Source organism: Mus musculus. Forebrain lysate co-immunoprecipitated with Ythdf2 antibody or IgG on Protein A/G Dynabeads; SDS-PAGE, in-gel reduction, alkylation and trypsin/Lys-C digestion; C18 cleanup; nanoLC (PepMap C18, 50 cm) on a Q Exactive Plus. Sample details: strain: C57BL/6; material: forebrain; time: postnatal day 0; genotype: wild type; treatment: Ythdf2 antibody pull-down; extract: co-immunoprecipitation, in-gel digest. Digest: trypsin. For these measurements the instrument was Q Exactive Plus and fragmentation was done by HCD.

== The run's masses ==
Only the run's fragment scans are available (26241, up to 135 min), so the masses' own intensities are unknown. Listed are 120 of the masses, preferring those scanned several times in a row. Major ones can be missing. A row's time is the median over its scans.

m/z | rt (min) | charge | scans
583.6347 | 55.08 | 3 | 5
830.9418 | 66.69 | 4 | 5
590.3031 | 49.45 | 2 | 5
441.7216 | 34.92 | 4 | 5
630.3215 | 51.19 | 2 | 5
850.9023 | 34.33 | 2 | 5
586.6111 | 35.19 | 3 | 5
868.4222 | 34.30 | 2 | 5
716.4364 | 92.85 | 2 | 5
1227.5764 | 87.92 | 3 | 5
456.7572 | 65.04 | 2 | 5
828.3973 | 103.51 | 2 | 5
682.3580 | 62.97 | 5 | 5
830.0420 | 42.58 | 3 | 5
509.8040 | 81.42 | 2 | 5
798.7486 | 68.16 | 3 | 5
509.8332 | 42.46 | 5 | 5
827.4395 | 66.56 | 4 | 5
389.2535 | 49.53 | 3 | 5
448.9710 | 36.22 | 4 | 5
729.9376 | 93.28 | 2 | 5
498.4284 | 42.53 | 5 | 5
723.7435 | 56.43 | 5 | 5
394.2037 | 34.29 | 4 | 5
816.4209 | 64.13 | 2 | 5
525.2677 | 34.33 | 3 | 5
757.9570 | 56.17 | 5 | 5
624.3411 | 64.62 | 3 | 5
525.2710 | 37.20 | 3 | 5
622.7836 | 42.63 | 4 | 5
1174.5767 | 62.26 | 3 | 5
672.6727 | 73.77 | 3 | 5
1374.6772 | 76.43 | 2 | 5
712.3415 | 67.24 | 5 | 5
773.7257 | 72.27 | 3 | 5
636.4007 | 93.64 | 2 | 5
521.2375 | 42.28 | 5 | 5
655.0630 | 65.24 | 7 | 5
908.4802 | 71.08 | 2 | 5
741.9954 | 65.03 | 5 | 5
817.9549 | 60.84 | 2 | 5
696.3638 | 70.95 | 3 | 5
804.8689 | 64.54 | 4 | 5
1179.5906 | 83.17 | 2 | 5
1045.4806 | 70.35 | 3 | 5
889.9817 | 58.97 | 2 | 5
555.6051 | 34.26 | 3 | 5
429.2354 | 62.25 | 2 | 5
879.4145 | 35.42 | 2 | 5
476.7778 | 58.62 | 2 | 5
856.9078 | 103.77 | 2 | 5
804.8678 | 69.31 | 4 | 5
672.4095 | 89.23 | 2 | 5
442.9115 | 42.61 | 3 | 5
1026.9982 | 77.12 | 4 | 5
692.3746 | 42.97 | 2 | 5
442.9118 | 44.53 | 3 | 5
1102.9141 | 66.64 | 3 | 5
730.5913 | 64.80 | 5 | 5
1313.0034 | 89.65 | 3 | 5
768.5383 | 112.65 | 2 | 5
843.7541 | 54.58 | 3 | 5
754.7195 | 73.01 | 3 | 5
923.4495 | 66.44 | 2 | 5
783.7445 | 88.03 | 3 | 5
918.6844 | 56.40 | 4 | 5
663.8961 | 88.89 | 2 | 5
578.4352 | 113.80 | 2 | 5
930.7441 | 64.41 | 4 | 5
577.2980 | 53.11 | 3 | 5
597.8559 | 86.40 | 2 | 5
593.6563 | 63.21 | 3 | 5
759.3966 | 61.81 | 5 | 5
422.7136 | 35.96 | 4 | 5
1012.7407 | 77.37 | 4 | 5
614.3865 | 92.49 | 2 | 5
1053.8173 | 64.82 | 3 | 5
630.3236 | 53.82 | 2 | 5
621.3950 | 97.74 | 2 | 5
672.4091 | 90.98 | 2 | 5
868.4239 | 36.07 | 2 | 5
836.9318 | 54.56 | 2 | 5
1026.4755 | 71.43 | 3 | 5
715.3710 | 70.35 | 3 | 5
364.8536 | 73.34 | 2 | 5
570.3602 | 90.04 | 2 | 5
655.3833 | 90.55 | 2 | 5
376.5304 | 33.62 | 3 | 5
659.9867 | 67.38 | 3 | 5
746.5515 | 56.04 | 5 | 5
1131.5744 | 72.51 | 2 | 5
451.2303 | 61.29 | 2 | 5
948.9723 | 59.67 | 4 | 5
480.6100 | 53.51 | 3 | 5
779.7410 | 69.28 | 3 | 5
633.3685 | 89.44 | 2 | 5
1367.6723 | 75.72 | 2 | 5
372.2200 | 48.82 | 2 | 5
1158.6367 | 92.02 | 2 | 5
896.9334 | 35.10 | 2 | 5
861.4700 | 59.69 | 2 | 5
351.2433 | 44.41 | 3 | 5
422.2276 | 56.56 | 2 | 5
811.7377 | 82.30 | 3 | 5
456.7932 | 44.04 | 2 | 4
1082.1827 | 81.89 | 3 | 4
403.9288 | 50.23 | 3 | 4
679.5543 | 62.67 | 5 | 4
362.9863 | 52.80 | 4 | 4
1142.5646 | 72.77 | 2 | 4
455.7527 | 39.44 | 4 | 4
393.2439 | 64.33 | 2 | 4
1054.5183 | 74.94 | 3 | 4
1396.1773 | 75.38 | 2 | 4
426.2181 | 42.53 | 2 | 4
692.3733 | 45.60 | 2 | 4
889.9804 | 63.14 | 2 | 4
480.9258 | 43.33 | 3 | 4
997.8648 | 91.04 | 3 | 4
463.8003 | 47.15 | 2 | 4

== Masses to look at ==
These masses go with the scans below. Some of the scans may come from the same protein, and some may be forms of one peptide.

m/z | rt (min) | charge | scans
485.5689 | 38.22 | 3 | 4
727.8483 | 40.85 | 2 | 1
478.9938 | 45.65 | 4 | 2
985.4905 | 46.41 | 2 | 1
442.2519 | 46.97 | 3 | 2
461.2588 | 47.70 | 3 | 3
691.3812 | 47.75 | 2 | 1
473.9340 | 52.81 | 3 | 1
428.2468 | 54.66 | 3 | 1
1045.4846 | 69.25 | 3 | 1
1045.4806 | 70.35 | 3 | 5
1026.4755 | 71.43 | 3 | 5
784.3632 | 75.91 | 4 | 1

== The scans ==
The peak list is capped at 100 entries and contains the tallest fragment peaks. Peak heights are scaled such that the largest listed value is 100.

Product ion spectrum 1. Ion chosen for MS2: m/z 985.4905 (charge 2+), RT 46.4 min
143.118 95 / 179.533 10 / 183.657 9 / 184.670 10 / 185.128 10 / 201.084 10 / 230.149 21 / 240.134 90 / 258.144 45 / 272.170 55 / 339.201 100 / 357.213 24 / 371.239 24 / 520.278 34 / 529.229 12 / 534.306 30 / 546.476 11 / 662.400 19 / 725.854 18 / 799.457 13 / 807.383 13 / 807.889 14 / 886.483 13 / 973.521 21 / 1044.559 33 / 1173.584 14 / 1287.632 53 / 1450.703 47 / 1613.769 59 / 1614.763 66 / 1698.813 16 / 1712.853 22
Rank 1: [Carbamidomethyl]-ISVYYNEASSHKYVPR (confidence 0.70)
From: Tubulin beta-3 chain (Tubb3, Q9ERD7), if the peptide is right
Annotated peaks: 143.118 = a1, 230.149 = a2, 240.134 = b2-H2O, 258.144 = b2, 272.170 = y2, 339.201 = b3-H2O, 357.213 = b3, 371.239 = y3, 520.278 = b4, 534.306 = y4, 662.400 = y5, 725.854 = y12²⁺, 799.457 = y6, 807.383 = y13²⁺, 807.889 = y13²⁺ iso1, 886.483 = y7, 973.521 = y8, 1044.559 = y9, 1173.584 = y10, 1287.632 = y11, 1450.703 = y12, 1613.769 = y13, 1614.763 = y13 iso1, 1698.813 = b14, 1712.853 = y14

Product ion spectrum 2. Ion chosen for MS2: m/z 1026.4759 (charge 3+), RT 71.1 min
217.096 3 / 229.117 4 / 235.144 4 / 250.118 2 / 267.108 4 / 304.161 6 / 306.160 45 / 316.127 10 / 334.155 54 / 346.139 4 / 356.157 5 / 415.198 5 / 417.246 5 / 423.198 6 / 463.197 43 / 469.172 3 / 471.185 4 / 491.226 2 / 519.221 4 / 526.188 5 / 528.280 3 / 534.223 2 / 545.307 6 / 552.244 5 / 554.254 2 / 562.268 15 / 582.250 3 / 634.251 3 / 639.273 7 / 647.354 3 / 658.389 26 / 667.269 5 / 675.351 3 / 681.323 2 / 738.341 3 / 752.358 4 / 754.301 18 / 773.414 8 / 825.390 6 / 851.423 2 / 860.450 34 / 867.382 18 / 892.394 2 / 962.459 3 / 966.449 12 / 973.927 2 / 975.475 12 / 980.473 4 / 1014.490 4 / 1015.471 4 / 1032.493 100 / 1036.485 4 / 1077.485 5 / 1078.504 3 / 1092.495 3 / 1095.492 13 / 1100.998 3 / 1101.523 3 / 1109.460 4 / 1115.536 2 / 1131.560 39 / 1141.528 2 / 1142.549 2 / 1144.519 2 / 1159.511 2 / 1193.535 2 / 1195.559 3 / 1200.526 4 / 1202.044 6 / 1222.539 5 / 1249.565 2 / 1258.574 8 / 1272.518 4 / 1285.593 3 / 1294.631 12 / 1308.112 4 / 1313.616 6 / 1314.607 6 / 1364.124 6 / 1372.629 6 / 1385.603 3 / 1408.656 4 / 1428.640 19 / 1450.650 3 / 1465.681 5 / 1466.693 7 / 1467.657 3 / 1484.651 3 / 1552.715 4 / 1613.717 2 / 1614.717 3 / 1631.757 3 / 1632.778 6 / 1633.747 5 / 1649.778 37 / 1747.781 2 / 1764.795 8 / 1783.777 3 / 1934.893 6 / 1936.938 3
Rank 1: FWEVISDEHGIDPSGNYVGDSDLQLER (confidence 0.99)
From: Tubulin beta-3 chain (Tubb3, Q9ERD7)
Annotated peaks: 229.117 = internal-EV, 267.108 = internal-EH, 304.161 = y2, 306.160 = a2, 316.127 = internal-WE, 334.155 = b2, 356.157 = internal-PSGN, 415.198 = internal-WEV, 417.246 = y3, 423.198 = internal-HGID, 463.197 = b3, 519.221 = internal-PSGNY, 528.280 = y4-NH3, 545.307 = y4, 562.268 = b4, 647.354 = a5, 658.389 = y5, 675.351 = b5, 773.414 = y6, 825.390 = y15²⁺, 860.450 = y7, 892.394 = b16²⁺, 973.927 = b17²⁺, 975.475 = y8, 1014.490 = y9-H2O, 1015.471 = y9-NH3, 1032.493 = y9, 1036.485 = y19²⁺, 1092.495 = y20-NH3²⁺, 1100.998 = y20²⁺, 1131.560 = y10, 1193.535 = y22-NH3²⁺, 1200.526 = b10, 1202.044 = y22²⁺, 1249.565 = y23-H2O²⁺, 1258.574 = y23²⁺, 1294.631 = y11, 1308.112 = y24²⁺, 1313.616 = b11, 1364.124 = y25-NH3²⁺, 1372.629 = y25²⁺, 1408.656 = y12, 1428.640 = b12, 1465.681 = y13, 1466.693 = y13 iso1, 1552.715 = y14, 1631.757 = y15-H2O, 1649.778 = y15, 1747.781 = y16-NH3, 1764.795 = y16, 1783.777 = b16, 1934.893 = y18

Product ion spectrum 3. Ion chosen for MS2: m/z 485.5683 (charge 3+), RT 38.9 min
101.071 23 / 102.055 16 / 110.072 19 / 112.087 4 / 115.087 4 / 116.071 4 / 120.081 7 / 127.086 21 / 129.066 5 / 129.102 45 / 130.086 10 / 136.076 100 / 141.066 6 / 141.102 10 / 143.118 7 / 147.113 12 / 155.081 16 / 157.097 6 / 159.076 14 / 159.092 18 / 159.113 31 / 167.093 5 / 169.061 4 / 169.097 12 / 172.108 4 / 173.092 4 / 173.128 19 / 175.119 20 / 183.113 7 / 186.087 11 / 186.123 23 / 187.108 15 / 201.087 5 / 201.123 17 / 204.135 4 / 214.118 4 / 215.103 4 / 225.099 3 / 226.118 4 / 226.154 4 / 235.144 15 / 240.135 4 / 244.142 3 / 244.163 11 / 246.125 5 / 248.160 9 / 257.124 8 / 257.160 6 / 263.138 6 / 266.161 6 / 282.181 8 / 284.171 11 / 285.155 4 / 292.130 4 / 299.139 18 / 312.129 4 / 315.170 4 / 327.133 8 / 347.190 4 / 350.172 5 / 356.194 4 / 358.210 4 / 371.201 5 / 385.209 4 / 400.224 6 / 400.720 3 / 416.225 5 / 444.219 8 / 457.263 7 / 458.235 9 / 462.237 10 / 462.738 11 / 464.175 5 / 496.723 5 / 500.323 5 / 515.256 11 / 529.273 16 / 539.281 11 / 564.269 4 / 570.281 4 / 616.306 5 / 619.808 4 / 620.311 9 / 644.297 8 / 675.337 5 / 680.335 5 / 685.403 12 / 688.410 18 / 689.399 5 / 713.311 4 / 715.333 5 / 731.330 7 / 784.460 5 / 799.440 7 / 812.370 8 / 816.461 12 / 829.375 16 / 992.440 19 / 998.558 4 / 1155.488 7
Rank 1: ISVYYNE[Carbamidomethyl]ASSHK (confidence 0.90)
From: Tubulin beta-3 chain (Tubb3, Q9ERD7)
Annotated peaks: 110.072 = Imm-H, 129.102 = y1-H2O, 130.086 = y1-NH3, 136.076 = Imm-Y, 147.113 = y1, 173.128 = a2, 183.113 = b2-H2O, 201.123 = b2, 266.161 = y2-H2O, 282.181 = b3-H2O, 284.171 = y2, 312.129 = internal-SSH, 350.172 = internal-SVY, 371.201 = y3, 458.235 = y4, 464.175 = internal-YNE[Carbamidomethyl], 496.723 = y8²⁺, 529.273 = y5, 715.333 = y6, 829.375 = y7, 992.440 = y8

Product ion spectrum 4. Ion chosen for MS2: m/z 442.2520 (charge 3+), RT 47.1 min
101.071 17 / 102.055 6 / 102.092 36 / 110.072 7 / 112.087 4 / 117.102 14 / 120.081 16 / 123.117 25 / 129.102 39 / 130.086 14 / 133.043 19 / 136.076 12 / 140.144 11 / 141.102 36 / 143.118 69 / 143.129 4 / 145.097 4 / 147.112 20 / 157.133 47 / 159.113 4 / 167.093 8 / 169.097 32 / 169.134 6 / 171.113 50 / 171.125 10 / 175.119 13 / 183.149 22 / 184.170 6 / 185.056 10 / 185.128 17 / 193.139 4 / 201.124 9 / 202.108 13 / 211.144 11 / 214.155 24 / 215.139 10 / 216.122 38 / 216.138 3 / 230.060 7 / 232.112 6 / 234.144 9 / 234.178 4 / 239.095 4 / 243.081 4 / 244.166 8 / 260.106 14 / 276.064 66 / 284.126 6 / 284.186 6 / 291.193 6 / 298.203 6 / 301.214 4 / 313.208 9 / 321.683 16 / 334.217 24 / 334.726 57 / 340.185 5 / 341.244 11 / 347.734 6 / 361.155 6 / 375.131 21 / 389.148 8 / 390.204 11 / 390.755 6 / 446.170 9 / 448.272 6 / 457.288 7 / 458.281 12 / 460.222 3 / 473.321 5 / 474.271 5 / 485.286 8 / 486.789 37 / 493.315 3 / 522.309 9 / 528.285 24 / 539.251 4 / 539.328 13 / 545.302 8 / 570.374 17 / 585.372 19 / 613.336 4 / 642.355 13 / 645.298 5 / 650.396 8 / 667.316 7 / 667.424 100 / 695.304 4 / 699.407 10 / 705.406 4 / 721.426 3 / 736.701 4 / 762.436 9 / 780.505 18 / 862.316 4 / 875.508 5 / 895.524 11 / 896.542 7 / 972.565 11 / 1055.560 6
Rank 1: VAVC[Carbamidomethyl]DIPPRGLK (confidence 0.99)
From: Tubulin beta-3 chain (Tubb3, Q9ERD7) (or a close relative)
Annotated peaks: 112.087 = Imm-R-NH3, 129.102 = y1-H2O, 130.086 = y1-NH3, 133.043 = Imm-C(cam), 143.118 = a2, 147.112 = y1, 159.113 = y3²⁺, 171.113 = b2, 334.217 = y6²⁺, 375.131 = internal-VC[Carbamidomethyl]D, 389.148 = internal-C[Carbamidomethyl]DI, 390.755 = y7²⁺, 446.170 = internal-AVC[Carbamidomethyl]D, 448.272 = y8²⁺, 473.321 = y4, 528.285 = y9²⁺, 570.374 = y5, 613.336 = y11²⁺, 650.396 = y6-NH3, 667.424 = y6, 780.505 = y7, 895.524 = y8, 1055.560 = y9

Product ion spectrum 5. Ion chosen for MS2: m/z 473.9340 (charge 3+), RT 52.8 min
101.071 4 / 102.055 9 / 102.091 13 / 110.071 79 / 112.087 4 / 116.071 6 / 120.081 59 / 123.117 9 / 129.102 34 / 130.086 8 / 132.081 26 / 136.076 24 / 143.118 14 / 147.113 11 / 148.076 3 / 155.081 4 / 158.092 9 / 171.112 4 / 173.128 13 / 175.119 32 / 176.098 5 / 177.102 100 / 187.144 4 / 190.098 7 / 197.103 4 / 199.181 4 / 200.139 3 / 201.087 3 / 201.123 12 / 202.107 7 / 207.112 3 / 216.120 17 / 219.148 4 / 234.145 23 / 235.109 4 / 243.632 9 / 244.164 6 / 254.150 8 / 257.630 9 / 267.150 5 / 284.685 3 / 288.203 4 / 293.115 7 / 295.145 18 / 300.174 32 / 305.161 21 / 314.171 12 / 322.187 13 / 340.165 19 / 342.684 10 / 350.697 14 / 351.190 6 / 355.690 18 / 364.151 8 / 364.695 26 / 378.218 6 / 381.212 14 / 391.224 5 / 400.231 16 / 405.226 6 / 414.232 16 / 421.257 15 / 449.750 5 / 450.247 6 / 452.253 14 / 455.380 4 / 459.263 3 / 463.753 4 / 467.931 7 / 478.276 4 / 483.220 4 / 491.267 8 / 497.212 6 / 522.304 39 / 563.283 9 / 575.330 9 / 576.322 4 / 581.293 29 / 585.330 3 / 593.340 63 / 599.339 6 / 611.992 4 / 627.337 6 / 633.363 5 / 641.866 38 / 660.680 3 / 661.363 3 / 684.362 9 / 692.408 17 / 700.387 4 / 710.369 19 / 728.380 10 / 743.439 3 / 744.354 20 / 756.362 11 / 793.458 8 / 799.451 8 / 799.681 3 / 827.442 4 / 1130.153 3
Rank 1: HGRYLTVATVFR (confidence 0.99)
From: Tubulin beta-3 chain (Tubb3, Q9ERD7) (or a close relative)
Annotated peaks: 110.071 = Imm-H, 112.087 = Imm-R-NH3, 120.081 = Imm-F, 136.076 = Imm-Y, 143.118 = internal-VA-CO, 158.092 = y1-NH3, 171.112 = internal-VA, 173.128 = internal-TV-CO, 175.119 = y1, 176.098 = b3²⁺, 201.123 = internal-TV, 257.630 = b4²⁺, 305.161 = y2-NH3, 314.171 = b5²⁺, 322.187 = y2, 351.190 = b3, 355.690 = b6-H2O²⁺, 364.695 = b6²⁺, 405.226 = b7-H2O²⁺, 414.232 = b7²⁺, 421.257 = y3, 449.750 = b8²⁺, 467.931 = precursor-H2O³⁺, 491.267 = b9-H2O²⁺, 522.304 = y4, 575.330 = y5-H2O, 593.340 = y5, 599.339 = a5, 627.337 = b5, 641.866 = y11²⁺, 692.408 = y6, 700.387 = a6, 710.369 = b6-H2O, 728.380 = b6, 793.458 = y7, 799.451 = a7, 827.442 = b7

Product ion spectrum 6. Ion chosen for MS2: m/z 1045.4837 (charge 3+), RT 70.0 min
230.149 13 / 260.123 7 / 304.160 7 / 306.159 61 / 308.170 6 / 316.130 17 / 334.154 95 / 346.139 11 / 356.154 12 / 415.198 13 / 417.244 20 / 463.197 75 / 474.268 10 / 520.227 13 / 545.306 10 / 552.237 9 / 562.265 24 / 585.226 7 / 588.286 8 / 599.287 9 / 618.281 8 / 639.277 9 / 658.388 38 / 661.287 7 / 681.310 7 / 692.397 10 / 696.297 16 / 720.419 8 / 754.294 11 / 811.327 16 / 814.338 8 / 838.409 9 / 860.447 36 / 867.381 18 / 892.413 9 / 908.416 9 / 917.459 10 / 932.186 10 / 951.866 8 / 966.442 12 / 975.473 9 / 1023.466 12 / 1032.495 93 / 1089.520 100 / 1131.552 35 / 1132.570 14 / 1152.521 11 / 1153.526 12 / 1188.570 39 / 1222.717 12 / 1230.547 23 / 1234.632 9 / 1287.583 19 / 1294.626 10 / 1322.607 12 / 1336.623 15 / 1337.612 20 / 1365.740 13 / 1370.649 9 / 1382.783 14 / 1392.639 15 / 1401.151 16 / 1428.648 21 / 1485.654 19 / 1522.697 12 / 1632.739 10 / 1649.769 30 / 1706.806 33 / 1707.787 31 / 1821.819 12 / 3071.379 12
Rank 1: FWEVISDEH[Carbamidomethyl]GIDPSGNYVGDSDLQLER (confidence 0.30); or FWEVISDE[Carbamidomethyl]HGIDPSGNYVGDSDLQLER (confidence 0.20); or FWEVISD[Carbamidomethyl]EHGIDPSGNYVGDSDLQLER (confidence 0.15); or FWEVISDEHGID[Carbamidomethyl]PSGNYVGDSDLQLER (confidence 0.10)
The peaks do not settle the modification site.
From: Tubulin beta-3 chain (Tubb3, Q9ERD7), if the peptide is right
Annotated peaks (first sequence): 304.160 = y2, 306.159 = a2, 316.130 = internal-WE, 334.154 = b2, 356.154 = internal-PSGN, 415.198 = internal-WEV, 417.244 = y3, 463.197 = b3, 545.306 = y4, 562.265 = b4, 658.388 = y5, 860.447 = y7, 975.473 = y8, 1032.495 = y9, 1131.552 = y10, 1230.547 = y22²⁺, 1294.626 = y11, 1336.623 = y24²⁺, 1392.639 = y25-NH3²⁺, 1401.151 = y25²⁺, 1485.654 = b12, 1632.739 = y15-NH3, 1649.769 = y15

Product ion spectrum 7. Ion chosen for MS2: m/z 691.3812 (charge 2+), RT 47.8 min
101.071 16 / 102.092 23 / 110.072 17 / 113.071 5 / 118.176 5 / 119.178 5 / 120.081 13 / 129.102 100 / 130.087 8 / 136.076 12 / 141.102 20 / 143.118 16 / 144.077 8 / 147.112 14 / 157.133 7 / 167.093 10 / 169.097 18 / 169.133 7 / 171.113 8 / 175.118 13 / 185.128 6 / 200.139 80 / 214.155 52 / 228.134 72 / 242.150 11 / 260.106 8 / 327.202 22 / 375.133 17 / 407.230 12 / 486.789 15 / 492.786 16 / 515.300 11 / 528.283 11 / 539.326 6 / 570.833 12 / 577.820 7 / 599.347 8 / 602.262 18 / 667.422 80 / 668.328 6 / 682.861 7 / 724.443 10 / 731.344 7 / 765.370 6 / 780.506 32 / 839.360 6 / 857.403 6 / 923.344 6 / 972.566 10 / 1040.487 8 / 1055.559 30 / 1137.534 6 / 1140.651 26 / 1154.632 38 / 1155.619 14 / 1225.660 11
Relative to scan 4, the neutral mass is about 57.01 Da heavier. Shared peaks include that scan's y1, y6, y7, y9 and y9²⁺. Moved by the same mass: scan 4's b2 to 228.134.
Rank 1: [Carbamidomethyl]-VAVC[Carbamidomethyl]DIPPRGLK (confidence 0.85)
From: Tubulin beta-3 chain (Tubb3, Q9ERD7) (or a close relative)
Annotated peaks: 129.102 = a1, 130.087 = y1-NH3, 143.118 = internal-AV-CO, 147.112 = y1, 171.113 = internal-AV, 200.139 = a2, 228.134 = b2, 260.106 = internal-VC[Carbamidomethyl], 327.202 = b3, 375.133 = internal-VC[Carbamidomethyl]D, 528.283 = y9²⁺, 577.820 = y10²⁺, 602.262 = b5, 667.422 = y6, 780.506 = y7, 1055.559 = y9, 1154.632 = y10, 1225.660 = y11

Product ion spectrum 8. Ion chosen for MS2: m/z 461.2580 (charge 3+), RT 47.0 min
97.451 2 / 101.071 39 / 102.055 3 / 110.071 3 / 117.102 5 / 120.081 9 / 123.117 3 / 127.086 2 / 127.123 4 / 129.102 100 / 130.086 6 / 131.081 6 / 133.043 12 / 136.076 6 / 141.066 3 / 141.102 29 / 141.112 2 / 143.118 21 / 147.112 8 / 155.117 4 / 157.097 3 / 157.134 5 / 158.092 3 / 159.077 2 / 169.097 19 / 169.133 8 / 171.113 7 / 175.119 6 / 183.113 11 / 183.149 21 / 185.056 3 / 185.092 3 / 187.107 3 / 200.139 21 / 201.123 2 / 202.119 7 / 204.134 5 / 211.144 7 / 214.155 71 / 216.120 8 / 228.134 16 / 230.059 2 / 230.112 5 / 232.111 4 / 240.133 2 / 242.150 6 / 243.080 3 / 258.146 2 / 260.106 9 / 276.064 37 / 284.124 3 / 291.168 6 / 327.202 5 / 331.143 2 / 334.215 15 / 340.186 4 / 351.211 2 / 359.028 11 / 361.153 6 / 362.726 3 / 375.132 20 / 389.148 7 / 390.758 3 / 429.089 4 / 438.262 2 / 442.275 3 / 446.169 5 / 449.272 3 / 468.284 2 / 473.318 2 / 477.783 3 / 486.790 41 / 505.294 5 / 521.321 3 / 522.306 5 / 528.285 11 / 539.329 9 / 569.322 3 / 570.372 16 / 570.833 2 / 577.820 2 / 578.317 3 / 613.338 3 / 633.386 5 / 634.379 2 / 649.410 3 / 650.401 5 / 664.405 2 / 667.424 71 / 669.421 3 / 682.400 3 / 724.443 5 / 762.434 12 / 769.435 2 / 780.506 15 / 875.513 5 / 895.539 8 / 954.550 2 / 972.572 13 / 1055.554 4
The same neutral mass as scan 7, at another charge. Shared peaks include that scan's b2, b3, y1, y6, y7, y9²⁺ and y10²⁺.
Rank 1: [Carbamidomethyl]-VAVC[Carbamidomethyl]DIPPRGLK (confidence 0.85)
From: Tubulin beta-3 chain (Tubb3, Q9ERD7) (or a close relative)
Annotated peaks: 129.102 = a1, 130.086 = y1-NH3, 133.043 = Imm-C(cam), 147.112 = y1, 157.097 = b1, 200.139 = a2, 228.134 = b2, 327.202 = b3, 331.143 = internal-AVC[Carbamidomethyl], 334.215 = y6²⁺, 351.211 = internal-PPR, 375.132 = internal-VC[Carbamidomethyl]D, 389.148 = internal-C[Carbamidomethyl]DI, 390.758 = y7²⁺, 446.169 = internal-AVC[Carbamidomethyl]D, 473.318 = y4, 521.321 = internal-PPRGL, 528.285 = y9²⁺, 570.372 = y5, 577.820 = y10²⁺, 578.317 = y10²⁺ iso1, 613.338 = y11²⁺, 650.401 = y6-NH3, 667.424 = y6, 780.506 = y7, 895.539 = y8

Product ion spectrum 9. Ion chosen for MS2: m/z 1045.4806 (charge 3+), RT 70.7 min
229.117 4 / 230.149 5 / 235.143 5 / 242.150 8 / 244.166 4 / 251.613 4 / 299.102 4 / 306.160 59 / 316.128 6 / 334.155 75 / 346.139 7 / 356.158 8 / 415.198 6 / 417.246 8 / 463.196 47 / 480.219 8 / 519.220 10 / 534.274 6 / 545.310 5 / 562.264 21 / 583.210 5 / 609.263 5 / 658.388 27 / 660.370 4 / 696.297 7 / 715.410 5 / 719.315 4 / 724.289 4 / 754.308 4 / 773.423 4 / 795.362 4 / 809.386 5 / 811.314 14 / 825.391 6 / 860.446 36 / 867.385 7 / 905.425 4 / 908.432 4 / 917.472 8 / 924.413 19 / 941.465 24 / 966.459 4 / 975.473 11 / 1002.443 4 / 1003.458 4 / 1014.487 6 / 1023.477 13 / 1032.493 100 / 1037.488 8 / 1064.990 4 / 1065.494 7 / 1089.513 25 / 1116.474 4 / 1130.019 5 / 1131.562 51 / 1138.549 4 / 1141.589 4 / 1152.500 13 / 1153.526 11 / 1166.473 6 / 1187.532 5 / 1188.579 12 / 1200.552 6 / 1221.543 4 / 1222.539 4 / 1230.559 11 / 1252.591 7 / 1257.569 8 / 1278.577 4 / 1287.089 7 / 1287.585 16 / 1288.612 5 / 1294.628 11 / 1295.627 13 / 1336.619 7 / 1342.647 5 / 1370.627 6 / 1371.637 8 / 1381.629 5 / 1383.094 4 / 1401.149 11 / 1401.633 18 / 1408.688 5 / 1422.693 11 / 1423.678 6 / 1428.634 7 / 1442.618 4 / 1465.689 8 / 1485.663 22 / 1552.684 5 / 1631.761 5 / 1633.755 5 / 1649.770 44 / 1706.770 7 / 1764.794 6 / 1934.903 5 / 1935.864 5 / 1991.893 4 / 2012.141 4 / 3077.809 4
Rank 1: unidentified

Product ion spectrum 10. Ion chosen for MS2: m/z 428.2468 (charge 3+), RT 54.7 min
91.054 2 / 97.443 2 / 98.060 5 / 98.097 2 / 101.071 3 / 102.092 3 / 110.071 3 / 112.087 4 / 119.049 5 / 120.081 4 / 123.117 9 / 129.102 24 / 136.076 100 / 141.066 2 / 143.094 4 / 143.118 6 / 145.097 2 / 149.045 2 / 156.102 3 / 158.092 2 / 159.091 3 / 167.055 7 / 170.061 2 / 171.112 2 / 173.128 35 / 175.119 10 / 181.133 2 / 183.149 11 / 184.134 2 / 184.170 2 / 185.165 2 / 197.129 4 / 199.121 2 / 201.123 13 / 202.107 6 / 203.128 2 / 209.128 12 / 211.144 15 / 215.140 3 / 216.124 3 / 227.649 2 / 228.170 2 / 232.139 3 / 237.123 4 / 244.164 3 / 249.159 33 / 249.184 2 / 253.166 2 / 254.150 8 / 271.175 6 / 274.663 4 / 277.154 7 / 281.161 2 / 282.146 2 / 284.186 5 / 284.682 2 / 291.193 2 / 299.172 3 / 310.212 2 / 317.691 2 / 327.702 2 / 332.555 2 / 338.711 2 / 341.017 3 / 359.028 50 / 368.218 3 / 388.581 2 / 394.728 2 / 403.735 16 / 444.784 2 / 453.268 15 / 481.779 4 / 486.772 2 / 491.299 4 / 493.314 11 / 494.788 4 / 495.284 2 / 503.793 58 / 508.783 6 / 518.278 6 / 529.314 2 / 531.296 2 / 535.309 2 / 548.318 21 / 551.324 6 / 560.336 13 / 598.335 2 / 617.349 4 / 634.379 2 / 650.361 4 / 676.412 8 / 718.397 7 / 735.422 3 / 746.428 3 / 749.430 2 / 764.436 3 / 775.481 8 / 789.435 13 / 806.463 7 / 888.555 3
Rank 1: YLTVATVFRGR (confidence 0.99)
From: Tubulin beta-3 chain (Tubb3, Q9ERD7)
Annotated peaks: 112.087 = Imm-R-NH3, 120.081 = Imm-F, 136.076 = Imm-Y, 143.118 = internal-VA-CO, 158.092 = y1-NH3, 171.112 = internal-VA, 173.128 = internal-TV-CO, 175.119 = y1, 197.129 = internal-LT-H2O, 201.123 = internal-TV, 215.140 = internal-LT, 232.139 = y2, 249.159 = a2, 277.154 = b2, 317.691 = y5²⁺, 368.218 = y6²⁺, 394.728 = y7-H2O²⁺, 403.735 = y7²⁺, 453.268 = y8²⁺, 494.788 = y9-H2O²⁺, 495.284 = y9-NH3²⁺, 503.793 = y9²⁺, 518.278 = y4-NH3, 535.309 = y4, 551.324 = y10-H2O²⁺, 560.336 = y10²⁺, 617.349 = y5-NH3, 634.379 = y5, 718.397 = y6-NH3, 735.422 = y6, 789.435 = y7-NH3, 806.463 = y7

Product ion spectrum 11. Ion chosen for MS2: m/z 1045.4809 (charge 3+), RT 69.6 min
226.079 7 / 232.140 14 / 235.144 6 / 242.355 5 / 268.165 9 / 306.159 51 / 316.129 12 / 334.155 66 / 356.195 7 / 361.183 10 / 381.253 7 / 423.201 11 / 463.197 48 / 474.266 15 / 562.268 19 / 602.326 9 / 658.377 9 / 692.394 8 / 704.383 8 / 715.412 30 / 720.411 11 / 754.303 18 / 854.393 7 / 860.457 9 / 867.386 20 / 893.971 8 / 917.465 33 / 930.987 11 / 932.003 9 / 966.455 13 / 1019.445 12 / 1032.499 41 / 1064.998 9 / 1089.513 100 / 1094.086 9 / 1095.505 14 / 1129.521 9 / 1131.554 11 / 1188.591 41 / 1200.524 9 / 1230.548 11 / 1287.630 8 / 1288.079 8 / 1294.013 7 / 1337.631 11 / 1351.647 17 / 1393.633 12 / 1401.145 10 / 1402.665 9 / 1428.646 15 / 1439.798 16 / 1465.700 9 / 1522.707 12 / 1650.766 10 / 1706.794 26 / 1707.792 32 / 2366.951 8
Rank 1: FWEVISDEHGIDPSGNYVGDSDLQLE[Carbamidomethyl]R (confidence 0.40)
From: Tubulin beta-3 chain (Tubb3, Q9ERD7), if the peptide is right
Annotated peaks: 306.159 = a2, 316.129 = internal-WE, 334.155 = b2, 361.183 = y2, 423.201 = internal-HGID, 463.197 = b3, 474.266 = y3, 562.268 = b4, 602.326 = y4, 715.412 = y5, 917.465 = y7, 1032.499 = y8, 1064.998 = y19²⁺, 1089.513 = y9, 1129.521 = y20²⁺, 1188.591 = y10, 1200.524 = b10, 1230.548 = y22²⁺, 1351.647 = y11, 1401.145 = y25²⁺, 1428.646 = b12, 1465.700 = y12, 1522.707 = y13, 1706.794 = y15, 1707.792 = y15 iso1

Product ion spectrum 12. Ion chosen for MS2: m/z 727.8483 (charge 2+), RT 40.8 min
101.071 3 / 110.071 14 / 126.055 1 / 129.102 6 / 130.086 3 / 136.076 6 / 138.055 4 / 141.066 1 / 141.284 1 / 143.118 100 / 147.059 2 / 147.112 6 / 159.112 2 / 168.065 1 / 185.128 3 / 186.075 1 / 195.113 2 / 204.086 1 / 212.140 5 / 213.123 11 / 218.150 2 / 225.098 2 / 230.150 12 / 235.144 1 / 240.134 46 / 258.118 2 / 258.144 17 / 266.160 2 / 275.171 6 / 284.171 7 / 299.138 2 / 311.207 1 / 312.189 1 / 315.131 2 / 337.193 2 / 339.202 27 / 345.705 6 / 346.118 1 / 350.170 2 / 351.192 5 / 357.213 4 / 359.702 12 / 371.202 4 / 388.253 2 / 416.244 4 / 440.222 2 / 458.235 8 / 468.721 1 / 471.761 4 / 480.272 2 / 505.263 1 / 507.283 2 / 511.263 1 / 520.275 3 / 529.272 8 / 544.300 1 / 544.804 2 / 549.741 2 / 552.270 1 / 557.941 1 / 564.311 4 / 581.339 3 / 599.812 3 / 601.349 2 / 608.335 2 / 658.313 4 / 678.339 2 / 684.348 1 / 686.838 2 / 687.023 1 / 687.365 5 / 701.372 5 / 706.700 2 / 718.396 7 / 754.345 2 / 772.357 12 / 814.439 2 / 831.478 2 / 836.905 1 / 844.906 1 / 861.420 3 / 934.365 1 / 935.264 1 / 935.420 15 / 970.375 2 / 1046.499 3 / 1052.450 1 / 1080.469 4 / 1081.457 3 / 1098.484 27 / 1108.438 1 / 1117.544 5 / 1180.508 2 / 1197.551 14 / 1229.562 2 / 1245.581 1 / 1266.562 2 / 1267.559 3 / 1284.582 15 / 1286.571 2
Same neutral mass as scan 3, at another charge, but 2 min later. A modification may sit on another residue here, which would move the fragments between the two sites. The peaks in common include that scan's y1, y2, y3, y4 and y5.
Rank 1: [Carbamidomethyl]-ISVYYNEASSHK (confidence 0.85)
From: Tubulin beta-3 chain (Tubb3, Q9ERD7)
Annotated peaks: 110.071 = Imm-H, 129.102 = y1-H2O, 130.086 = y1-NH3, 136.076 = Imm-Y, 143.118 = a1, 147.112 = y1, 225.098 = internal-SH, 230.150 = a2, 240.134 = b2-H2O, 258.144 = b2, 266.160 = y2-H2O, 284.171 = y2, 315.131 = internal-NEA, 339.202 = b3-H2O, 350.170 = internal-SVY, 357.213 = b3, 371.202 = y3, 440.222 = y4-H2O, 458.235 = y4, 511.263 = y5-H2O, 520.275 = b4, 529.272 = y5, 549.741 = y9²⁺, 658.313 = y6, 754.345 = y7-H2O, 772.357 = y7, 935.420 = y8, 1080.469 = y9-H2O, 1081.457 = y9-NH3, 1098.484 = y9, 1197.551 = y10, 1266.562 = y11-H2O, 1267.559 = y11-NH3, 1284.582 = y11

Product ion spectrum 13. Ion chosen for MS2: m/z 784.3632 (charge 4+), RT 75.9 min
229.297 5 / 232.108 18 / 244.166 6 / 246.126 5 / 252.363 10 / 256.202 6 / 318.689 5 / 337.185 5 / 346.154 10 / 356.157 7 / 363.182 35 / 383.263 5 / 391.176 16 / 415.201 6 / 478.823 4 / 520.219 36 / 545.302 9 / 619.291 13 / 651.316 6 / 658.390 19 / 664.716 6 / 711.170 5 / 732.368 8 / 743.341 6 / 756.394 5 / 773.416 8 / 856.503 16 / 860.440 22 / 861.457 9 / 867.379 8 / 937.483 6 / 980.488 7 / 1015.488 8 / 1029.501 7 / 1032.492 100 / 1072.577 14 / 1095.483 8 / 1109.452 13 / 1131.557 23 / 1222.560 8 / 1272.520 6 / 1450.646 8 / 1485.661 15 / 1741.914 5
Rank 1: [Carbamidomethyl]-FWEVISDEHGIDPSGNYVGDSDLQLER (confidence 0.40)
From: Tubulin beta-3 chain (Tubb3, Q9ERD7), if the peptide is right
Annotated peaks: 356.157 = internal-PSGN, 363.182 = a2, 391.176 = b2, 520.219 = b3, 545.302 = y4, 619.291 = b4, 658.390 = y5, 732.368 = b5, 743.341 = b12²⁺, 756.394 = y6-NH3, 773.416 = y6, 860.440 = y7, 1032.492 = y9, 1131.557 = y10, 1485.661 = b12

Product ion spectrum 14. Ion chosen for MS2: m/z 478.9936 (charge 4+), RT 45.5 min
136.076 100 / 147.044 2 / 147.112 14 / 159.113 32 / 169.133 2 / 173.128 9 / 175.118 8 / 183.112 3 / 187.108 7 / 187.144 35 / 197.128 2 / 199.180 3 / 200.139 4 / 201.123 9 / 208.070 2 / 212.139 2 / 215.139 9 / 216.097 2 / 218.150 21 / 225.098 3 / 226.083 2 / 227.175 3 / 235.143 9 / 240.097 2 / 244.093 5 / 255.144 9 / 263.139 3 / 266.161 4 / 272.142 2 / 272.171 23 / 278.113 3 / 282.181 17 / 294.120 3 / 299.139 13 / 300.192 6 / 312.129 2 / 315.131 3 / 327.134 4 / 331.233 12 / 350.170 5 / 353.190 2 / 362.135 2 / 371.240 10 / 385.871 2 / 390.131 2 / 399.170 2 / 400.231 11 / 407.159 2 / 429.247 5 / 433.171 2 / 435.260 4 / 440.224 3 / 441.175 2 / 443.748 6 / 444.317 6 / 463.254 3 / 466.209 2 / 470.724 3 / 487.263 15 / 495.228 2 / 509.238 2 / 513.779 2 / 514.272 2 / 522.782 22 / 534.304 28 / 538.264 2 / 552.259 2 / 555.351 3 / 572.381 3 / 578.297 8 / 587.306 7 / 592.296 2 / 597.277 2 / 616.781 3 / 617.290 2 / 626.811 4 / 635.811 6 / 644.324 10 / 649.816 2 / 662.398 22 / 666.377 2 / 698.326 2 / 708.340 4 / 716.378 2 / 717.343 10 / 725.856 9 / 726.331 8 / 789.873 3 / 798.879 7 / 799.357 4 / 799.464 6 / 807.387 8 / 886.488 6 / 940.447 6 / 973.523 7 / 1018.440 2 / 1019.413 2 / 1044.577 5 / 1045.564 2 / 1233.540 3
Rank 1: ISVYYNEASSHKYVPR (confidence 0.99)
From: Tubulin beta-3 chain (Tubb3, Q9ERD7)
Annotated peaks: 136.076 = Imm-Y, 159.113 = internal-SV-CO, 169.133 = internal-VP-CO, 173.128 = a2, 175.118 = y1, 183.112 = b2-H2O, 187.108 = internal-SV, 197.128 = internal-VP, 201.123 = b2, 216.097 = internal-NE-CO, 225.098 = internal-SH, 226.083 = internal-NE-H2O, 235.143 = internal-VY-CO, 244.093 = internal-NE, 255.144 = y2-NH3, 263.139 = internal-VY, 266.161 = internal-HK, 272.171 = y2, 278.113 = internal-YN, 282.181 = b3-H2O, 294.120 = internal-SSH-H2O, 299.139 = internal-YY-CO, 300.192 = b3, 312.129 = internal-SSH, 315.131 = internal-NEA, 327.134 = internal-YY, 350.170 = internal-SVY, 371.240 = y3, 400.231 = y6²⁺, 407.159 = internal-YNE, 435.260 = a4, 440.224 = internal-SSHK, 441.175 = internal-YYN, 443.748 = y7²⁺, 463.254 = b4, 487.263 = y8²⁺, 513.779 = y9-H2O²⁺, 514.272 = y9-NH3²⁺, 522.782 = y9²⁺, 534.304 = y4, 578.297 = y10-H2O²⁺, 587.306 = y10²⁺, 635.811 = y11-NH3²⁺, 644.324 = y11²⁺, 662.398 = y5, 717.343 = y12-NH3²⁺, 725.856 = y12²⁺, 798.879 = y13-NH3²⁺, 807.387 = y13²⁺, 886.488 = y7, 940.447 = b8, 973.523 = y8

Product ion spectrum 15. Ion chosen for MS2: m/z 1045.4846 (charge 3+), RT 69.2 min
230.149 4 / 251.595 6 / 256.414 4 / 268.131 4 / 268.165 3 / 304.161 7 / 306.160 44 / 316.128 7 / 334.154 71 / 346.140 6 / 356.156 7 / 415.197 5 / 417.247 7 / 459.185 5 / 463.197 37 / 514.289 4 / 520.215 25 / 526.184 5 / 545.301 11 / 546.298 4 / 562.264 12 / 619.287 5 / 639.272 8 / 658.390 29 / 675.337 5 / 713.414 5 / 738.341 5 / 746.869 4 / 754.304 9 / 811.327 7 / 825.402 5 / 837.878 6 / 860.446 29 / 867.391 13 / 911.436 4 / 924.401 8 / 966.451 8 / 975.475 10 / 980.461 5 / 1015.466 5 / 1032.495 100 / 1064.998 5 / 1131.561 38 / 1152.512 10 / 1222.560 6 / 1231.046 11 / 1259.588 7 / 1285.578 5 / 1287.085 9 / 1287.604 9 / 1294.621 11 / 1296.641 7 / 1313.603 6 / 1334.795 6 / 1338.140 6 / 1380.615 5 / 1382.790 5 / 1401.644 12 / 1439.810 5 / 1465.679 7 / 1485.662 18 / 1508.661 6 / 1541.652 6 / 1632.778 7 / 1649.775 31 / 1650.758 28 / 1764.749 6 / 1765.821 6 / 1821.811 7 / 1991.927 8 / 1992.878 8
Relative to scan 2, the neutral mass is about 57.03 Da heavier. Shared peaks include that scan's y5, y7, y8, y9, y10, y11, y13 and y15. Shifted by that mass, divided by the ion's charge: that scan's b12 to 1485.662, y16 to 1821.811, y18 to 1991.927, y19²⁺ to 1064.998, y23²⁺ to 1287.085.
Rank 1: FWEVISDEHGID[Carbamidomethyl]PSGNYVGDSDLQLER (confidence 0.85)
From: Tubulin beta-3 chain (Tubb3, Q9ERD7)
Annotated peaks: 304.161 = y2, 306.160 = a2, 316.128 = internal-WE, 334.154 = b2, 356.156 = internal-PSGN, 415.197 = internal-WEV, 417.247 = y3, 463.197 = b3, 545.301 = y4, 562.264 = b4, 658.390 = y5, 860.446 = y7, 975.475 = y8, 1015.466 = y9-NH3, 1032.495 = y9, 1064.998 = y19²⁺, 1131.561 = y10, 1287.085 = y23²⁺, 1294.621 = y11, 1313.603 = b11, 1465.679 = y13, 1485.662 = b12, 1649.775 = y15, 1821.811 = y16, 1991.927 = y18

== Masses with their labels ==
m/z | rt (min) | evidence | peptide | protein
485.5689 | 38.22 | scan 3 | ISVYYNE[Carbamidomethyl]ASSHK | Tubb3
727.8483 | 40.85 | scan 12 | [Carbamidomethyl]-ISVYYNEASSHK | Tubb3
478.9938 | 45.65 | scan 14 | ISVYYNEASSHKYVPR | Tubb3
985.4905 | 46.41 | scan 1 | [Carbamidomethyl]-ISVYYNEASSHKYVPR (uncertain) | Tubb3, if the peptide is right
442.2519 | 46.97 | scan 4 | VAVC[Carbamidomethyl]DIPPRGLK | Tubb3 (or a close relative)
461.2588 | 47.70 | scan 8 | [Carbamidomethyl]-VAVC[Carbamidomethyl]DIPPRGLK | Tubb3 (or a close relative)
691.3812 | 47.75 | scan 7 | [Carbamidomethyl]-VAVC[Carbamidomethyl]DIPPRGLK | Tubb3 (or a close relative)
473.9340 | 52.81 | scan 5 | HGRYLTVATVFR | Tubb3 (or a close relative)
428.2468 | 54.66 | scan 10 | YLTVATVFRGR | Tubb3
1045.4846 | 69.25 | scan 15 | FWEVISDEHGID[Carbamidomethyl]PSGNYVGDSDLQLER | Tubb3
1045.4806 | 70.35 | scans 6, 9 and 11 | FWEVISDEHGIDPSGNYVGDSDLQLE[Carbamidomethyl]R (only a guess) | Tubb3, if the peptide is right
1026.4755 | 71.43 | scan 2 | FWEVISDEHGIDPSGNYVGDSDLQLER | Tubb3
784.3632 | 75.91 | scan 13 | [Carbamidomethyl]-FWEVISDEHGIDPSGNYVGDSDLQLER (only a guess) | Tubb3, if the peptide is right

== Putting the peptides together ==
- Scans 2, 3, 4, 5, 7, 8, 10, 12, 14 and 15: 6 peptides of Tubulin beta-3 chain (Tubb3, Q9ERD7). These scans cover residues 20-62, 307-320 and 351-362 of its 450 residues. 2 of the peptides could also come from a close relative. Scans 1, 6, 11 and 13 may belong here too.